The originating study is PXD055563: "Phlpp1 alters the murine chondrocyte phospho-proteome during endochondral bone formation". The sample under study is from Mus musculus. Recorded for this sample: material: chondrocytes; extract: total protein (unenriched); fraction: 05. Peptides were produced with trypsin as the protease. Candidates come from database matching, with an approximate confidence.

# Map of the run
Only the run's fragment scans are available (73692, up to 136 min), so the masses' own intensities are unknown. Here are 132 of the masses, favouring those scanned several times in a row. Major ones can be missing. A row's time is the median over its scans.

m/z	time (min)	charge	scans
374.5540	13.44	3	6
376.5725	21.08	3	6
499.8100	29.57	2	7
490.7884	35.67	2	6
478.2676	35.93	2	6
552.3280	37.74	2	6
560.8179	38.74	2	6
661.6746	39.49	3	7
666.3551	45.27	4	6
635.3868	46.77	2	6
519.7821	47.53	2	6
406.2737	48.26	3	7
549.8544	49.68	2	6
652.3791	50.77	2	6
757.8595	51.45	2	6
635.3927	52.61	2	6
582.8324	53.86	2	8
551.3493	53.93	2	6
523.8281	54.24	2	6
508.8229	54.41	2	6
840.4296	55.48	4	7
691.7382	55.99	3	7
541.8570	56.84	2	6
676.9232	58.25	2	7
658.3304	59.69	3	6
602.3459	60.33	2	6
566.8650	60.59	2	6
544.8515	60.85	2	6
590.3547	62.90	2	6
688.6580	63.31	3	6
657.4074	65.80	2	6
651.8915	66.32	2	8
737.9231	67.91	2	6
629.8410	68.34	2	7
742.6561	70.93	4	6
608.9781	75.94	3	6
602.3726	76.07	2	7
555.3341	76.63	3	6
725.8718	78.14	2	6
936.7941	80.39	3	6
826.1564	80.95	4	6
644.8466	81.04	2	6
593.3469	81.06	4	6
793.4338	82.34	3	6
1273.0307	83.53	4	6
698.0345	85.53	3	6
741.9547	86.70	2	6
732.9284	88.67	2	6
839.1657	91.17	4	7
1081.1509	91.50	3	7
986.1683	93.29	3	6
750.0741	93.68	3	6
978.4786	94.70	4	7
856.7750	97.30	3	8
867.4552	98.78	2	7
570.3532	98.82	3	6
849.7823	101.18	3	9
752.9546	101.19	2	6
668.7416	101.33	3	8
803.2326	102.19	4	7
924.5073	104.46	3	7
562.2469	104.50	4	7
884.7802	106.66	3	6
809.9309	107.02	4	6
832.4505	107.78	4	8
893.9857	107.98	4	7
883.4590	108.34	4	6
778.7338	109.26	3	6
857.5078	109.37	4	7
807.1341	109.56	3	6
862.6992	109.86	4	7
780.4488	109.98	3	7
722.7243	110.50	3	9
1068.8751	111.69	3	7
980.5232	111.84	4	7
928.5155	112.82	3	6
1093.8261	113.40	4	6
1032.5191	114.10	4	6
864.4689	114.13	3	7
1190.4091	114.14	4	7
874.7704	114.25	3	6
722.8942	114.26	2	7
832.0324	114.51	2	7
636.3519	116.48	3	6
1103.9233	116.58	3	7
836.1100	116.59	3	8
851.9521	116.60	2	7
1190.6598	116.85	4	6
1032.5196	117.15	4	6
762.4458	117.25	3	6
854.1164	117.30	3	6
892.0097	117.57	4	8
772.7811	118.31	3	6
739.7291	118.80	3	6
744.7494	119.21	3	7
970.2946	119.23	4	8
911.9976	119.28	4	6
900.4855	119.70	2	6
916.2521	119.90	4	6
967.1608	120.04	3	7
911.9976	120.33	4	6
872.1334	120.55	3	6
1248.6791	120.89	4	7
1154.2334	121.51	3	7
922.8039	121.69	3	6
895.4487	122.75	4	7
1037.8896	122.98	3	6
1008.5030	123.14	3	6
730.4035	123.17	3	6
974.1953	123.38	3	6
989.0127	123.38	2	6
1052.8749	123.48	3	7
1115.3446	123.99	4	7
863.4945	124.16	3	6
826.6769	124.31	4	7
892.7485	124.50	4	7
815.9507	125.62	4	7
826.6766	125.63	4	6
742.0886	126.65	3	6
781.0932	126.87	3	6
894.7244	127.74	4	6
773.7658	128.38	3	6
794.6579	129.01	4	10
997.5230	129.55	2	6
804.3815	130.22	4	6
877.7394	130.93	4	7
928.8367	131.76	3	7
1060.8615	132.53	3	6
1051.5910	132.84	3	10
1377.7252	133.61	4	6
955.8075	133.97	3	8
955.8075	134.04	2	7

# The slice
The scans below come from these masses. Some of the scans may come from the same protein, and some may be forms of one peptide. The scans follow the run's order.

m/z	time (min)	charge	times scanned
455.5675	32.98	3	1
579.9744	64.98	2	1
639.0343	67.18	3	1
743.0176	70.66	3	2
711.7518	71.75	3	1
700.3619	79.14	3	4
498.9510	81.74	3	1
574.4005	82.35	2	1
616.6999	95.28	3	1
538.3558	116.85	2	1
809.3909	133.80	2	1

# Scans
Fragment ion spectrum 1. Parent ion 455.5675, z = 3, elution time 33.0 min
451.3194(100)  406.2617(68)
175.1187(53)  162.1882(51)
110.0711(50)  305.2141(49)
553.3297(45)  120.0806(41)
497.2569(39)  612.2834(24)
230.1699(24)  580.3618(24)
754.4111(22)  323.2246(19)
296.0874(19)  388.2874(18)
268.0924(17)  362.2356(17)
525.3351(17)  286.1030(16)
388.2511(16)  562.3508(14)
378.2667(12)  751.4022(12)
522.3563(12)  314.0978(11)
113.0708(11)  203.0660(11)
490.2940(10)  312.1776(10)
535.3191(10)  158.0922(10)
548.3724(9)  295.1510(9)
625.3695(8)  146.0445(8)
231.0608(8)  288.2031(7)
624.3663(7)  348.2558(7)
Best match: (tmtpro)-TFAEDGQHR, 0.99
Matched peaks:
- 110.0711: H immonium
- 120.0806: F immonium
- 158.0922: y1-NH3
- 175.1187: y1
- 295.1510: y2-NH3
- 305.2141: tag ion
- 312.1776: y2
- 378.2667: a1
- 406.2617: b1
- 497.2569: y4
- 525.3351: a2
- 535.3191: b2-H2O
- 553.3297: b2
- 612.2834: y5
- 624.3663: b3

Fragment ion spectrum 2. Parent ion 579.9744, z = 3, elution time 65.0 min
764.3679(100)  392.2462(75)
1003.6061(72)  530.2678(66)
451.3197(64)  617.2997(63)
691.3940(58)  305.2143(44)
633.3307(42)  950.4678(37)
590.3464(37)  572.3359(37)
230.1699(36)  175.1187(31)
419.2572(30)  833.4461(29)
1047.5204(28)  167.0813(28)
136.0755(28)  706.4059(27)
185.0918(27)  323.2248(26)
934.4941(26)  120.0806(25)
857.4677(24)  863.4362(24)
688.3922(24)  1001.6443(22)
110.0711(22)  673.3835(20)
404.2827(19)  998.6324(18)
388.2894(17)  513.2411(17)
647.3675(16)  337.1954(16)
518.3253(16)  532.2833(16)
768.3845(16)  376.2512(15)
Best match: (tmtpro)-SPTTPSVFSPSGNR, 0.99
Matched peaks:
- 120.0806: F immonium
- 167.0813: int PS-H2O
- 175.1187: y1
- 185.0918: int PS
- 305.2143: tag ion
- 392.2462: b1
- 513.2411: y5-NH3
- 530.2678: y5
- 572.3359: b3-H2O
- 590.3464: b3
- 617.2997: y6
- 673.3835: b4-H2O
- 691.3940: b4
- 764.3679: y7
- 857.4677: b6-H2O
- 863.4362: y8
- 950.4678: y9
- 1047.5204: y10
Probable co-eluting peptide: (tmtpro)-NVTSVTSLTTQQR, charge 3, m/z 580.33; its peaks: b2 518.3253, y4 532.2833, y5 633.3307, b4 706.4059, y7 833.4461, y8 934.4941

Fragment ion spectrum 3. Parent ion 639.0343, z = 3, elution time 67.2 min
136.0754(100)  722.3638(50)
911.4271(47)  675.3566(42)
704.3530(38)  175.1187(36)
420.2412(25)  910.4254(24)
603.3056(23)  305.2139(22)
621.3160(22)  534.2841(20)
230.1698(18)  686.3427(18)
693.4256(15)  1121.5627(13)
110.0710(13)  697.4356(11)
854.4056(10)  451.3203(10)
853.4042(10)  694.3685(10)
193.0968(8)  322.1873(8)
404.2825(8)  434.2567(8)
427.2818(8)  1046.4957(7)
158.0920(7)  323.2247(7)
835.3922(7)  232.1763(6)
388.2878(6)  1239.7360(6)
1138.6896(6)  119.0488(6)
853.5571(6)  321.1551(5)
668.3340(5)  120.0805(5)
Best match: (tmtpro)-ENQTAVDVFK(tmtpro)R, 0.90
Matched peaks:
- 120.0805: F immonium
- 158.0920: y1-NH3
- 175.1187: y1
- 305.2139: tag ion
- 427.2818: y4^2
- 434.2567: b1
- 853.5571: y4
- 1138.6896: y7
- 1239.7360: y8

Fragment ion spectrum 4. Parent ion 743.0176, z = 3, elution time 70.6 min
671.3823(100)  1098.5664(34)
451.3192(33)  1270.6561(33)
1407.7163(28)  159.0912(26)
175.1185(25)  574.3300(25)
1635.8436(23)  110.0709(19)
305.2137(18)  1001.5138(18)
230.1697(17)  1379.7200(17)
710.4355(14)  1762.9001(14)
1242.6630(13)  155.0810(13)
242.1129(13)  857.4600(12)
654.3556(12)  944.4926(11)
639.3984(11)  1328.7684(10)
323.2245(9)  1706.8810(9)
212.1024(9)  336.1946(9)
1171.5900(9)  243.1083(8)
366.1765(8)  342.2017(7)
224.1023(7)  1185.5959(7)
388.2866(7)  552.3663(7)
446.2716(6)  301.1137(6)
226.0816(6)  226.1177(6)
Best match: NQQDGQLEESPGSWPGAGTIR, 0.99
Matched peaks:
- 155.0810: int PG
- 159.0912: W immonium
- 175.1185: y1
- 224.1023: int SPG-H2O
- 226.0816: b2-NH3
- 226.1177: int PGA
- 242.1129: int SPG
- 243.1083: b2
- 301.1137: int QDG
- 336.1946: y7^2
- 446.2716: y4
- 574.3300: y6
- 654.3556: y7-NH3
- 671.3823: y7
- 857.4600: y8
- 944.4926: y9
- 1001.5138: y10
- 1098.5664: y11
- 1185.5959: y12

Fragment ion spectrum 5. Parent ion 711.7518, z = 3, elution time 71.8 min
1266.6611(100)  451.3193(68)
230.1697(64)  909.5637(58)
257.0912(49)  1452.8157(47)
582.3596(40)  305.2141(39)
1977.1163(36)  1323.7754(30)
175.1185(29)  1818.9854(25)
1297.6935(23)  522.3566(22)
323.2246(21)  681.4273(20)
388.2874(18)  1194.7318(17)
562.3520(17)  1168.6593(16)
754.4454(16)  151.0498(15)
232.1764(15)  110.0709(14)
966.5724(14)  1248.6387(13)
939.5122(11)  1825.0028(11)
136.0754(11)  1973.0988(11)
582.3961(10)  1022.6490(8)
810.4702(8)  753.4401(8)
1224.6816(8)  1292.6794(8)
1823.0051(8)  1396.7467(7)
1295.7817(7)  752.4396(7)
Best match: (tmtpro)-K(tmtpro)GDLTAEEVMK(tmtpro), 0.99
Matched peaks:
- 305.2141: tag ion
- 451.3193: y1
- 562.3520: b5^2
- 582.3596: y2
- 681.4273: y3
- 810.4702: y4
- 909.5637: b3
- 939.5122: y5
- 1022.6490: b4
- 1194.7318: b6
- 1224.6816: y8
- 1295.7817: a7
- 1323.7754: b7
- 1452.8157: b8

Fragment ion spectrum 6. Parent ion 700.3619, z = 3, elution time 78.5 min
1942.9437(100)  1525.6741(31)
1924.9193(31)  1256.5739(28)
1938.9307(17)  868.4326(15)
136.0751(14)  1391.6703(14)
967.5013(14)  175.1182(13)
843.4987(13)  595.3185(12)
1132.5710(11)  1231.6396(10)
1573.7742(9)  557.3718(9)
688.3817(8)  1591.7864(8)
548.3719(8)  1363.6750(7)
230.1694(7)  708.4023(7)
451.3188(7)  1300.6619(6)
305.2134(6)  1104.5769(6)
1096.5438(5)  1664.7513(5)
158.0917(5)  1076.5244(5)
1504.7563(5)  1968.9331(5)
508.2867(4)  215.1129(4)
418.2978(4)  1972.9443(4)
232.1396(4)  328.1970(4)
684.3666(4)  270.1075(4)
Best match: (tmtpro)-LRPGDC(cam)EVC(cam)ISYLGR, 0.99
Matched peaks:
- 136.0751: Y immonium
- 158.0917: y1-NH3
- 175.1182: y1
- 215.1129: y2-NH3
- 232.1396: y2
- 270.1075: int PGD
- 305.2134: tag ion
- 328.1970: y3-NH3
- 418.2978: b1
- 508.2867: y4
- 557.3718: b2-NH3
- 595.3185: y5
- 708.4023: y6
- 843.4987: b5
- 868.4326: y7
- 967.5013: y8
- 1096.5438: y9
- 1104.5769: a7
- 1132.5710: b7
- 1231.6396: b8
- 1256.5739: y10
- 1363.6750: a9
- 1391.6703: b9
- 1504.7563: b10
- 1525.6741: y13
- 1573.7742: b11-H2O
- 1591.7864: b11
- 1664.7513: y14-NH3

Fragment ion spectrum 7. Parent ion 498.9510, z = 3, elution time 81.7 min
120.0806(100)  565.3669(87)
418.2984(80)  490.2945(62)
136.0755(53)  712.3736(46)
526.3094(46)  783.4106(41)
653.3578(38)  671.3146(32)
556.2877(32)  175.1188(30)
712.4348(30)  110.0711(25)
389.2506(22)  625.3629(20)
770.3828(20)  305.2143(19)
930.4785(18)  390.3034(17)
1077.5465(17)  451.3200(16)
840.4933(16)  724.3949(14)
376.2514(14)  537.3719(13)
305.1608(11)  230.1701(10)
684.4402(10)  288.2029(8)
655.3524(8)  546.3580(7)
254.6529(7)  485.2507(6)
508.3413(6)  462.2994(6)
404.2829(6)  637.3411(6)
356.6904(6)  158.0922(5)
Best match: (tmtpro)-LFFAGEHTIR, 0.99
Matched peaks:
- 110.0711: H immonium
- 120.0806: F immonium
- 158.0922: y1-NH3
- 175.1188: y1
- 254.6529: y4-H2O^2
- 288.2029: y2
- 305.2143: tag ion
- 356.6904: y6^2
- 389.2506: y3
- 390.3034: a1
- 418.2984: b1
- 526.3094: y4
- 537.3719: a2
- 565.3669: b2
- 637.3411: y5-H2O
- 655.3524: y5
- 684.4402: a3
- 712.3736: y6
- 712.4348: b3
- 783.4106: y7
- 840.4933: b5
- 930.4785: y8
- 1077.5465: y9

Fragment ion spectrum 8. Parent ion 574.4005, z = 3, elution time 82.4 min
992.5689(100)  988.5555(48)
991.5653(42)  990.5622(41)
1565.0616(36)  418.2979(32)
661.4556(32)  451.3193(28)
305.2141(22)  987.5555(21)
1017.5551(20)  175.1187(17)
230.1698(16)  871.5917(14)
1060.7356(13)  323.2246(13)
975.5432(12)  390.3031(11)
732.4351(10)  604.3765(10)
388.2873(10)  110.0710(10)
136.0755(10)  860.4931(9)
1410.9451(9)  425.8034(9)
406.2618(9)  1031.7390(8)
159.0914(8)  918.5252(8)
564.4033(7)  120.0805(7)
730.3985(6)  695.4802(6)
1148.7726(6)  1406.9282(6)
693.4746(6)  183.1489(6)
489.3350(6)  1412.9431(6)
Best match: (tmtpro)-IK(tmtpro)PLPIK(tmtpro), 0.70; alternatively (tmtpro)-LK(tmtpro)PIPLK(tmtpro), 0.30
Matched peaks (best match):
- 305.2141: tag ion
- 390.3031: a1
- 418.2979: b1
- 425.8034: b2^2
- 451.3193: y1
- 564.4033: y2
- 661.4556: y3
- 871.5917: y5
- 1060.7356: b4

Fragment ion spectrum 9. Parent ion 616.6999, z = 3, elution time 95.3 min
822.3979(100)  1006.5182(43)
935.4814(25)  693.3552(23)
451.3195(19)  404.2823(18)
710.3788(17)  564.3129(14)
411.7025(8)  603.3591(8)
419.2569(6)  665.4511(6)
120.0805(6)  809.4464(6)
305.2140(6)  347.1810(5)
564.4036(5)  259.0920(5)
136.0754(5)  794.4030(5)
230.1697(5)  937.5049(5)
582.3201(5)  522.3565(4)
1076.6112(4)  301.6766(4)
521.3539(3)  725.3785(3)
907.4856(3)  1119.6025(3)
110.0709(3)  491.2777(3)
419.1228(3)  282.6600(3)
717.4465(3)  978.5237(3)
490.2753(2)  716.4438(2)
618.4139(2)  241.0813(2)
Best match: (tmtpro)-NYQVQFVTLK(tmtpro), 0.99
Matched peaks:
- 120.0805: F immonium
- 136.0754: Y immonium
- 305.2140: tag ion
- 419.2569: b1
- 451.3195: y1
- 564.3129: b2-H2O
- 564.4036: y2
- 582.3201: b2
- 665.4511: y3
- 693.3552: b3-NH3
- 710.3788: b3
- 809.4464: b4
- 937.5049: b5

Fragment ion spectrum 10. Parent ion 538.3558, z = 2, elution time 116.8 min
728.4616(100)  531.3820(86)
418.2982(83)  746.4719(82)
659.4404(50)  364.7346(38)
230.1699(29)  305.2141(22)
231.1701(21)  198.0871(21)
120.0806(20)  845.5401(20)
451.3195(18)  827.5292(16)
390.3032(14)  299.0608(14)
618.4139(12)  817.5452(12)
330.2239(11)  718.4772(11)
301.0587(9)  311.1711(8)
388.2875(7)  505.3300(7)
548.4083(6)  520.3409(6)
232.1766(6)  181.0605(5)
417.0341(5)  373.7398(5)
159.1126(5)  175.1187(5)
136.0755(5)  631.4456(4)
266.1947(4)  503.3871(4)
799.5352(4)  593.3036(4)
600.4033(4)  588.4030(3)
Best match: (tmtpro)-LLQSVVI, 0.50; alternatively (tmtpro)-LIQSVVL, 0.50
Matched peaks (best match):
- 231.1701: y2
- 305.2141: tag ion
- 390.3032: a1
- 418.2982: b1
- 503.3871: a2
- 531.3820: b2
- 631.4456: a3
- 659.4404: b3
- 718.4772: a4
- 728.4616: b4-H2O
- 746.4719: b4
- 817.5452: a5
- 827.5292: b5-H2O
- 845.5401: b5

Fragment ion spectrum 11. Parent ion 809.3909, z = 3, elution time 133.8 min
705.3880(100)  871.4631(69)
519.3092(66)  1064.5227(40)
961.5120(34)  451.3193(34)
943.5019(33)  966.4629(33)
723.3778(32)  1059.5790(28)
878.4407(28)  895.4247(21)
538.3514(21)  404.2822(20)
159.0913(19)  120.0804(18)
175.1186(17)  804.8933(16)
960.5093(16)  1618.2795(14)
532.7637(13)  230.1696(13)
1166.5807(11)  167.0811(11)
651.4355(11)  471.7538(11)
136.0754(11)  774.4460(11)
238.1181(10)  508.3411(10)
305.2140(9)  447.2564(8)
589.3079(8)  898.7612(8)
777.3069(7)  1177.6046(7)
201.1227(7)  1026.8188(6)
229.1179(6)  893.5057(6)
Best match: unassigned

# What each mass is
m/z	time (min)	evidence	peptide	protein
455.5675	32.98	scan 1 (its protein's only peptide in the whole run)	(tmtpro)-TFAEDGQHR	Tefm (rests on one peptide)
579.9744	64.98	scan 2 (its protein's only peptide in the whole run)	(tmtpro)-SPTTPSVFSPSGNR	Nelfa (rests on one peptide)
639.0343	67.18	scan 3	(tmtpro)-ENQTAVDVFK(tmtpro)R	Rheb
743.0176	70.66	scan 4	NQQDGQLEESPGSWPGAGTIR	Gmppa
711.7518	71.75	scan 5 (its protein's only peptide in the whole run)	(tmtpro)-K(tmtpro)GDLTAEEVMK(tmtpro)	Uncharacterized protein KIAA1143 homolog (Q8K039) (rests on one peptide)
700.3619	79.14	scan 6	(tmtpro)-LRPGDC(cam)EVC(cam)ISYLGR	Manf
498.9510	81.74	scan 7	(tmtpro)-LFFAGEHTIR	Kdm1a
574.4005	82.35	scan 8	(tmtpro)-IK(tmtpro)PLPIK(tmtpro) (I or L uncertain)	Kdm1a (or a close relative)
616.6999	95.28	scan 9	(tmtpro)-NYQVQFVTLK(tmtpro)	Gtf3c4
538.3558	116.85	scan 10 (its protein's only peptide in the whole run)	(tmtpro)-LLQSVVI (I or L uncertain)	Hsf2bp (or a close relative) (rests on one peptide)
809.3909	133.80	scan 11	unknown	-

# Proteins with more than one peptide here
- Scans 7 and 8: 2 peptides of Lysine-specific histone demethylase 1A (Kdm1a, Q6ZQ88). These scans cover residues 271-277 and 797-806 of its 853 residues. 1 of the peptides could also come from a close relative.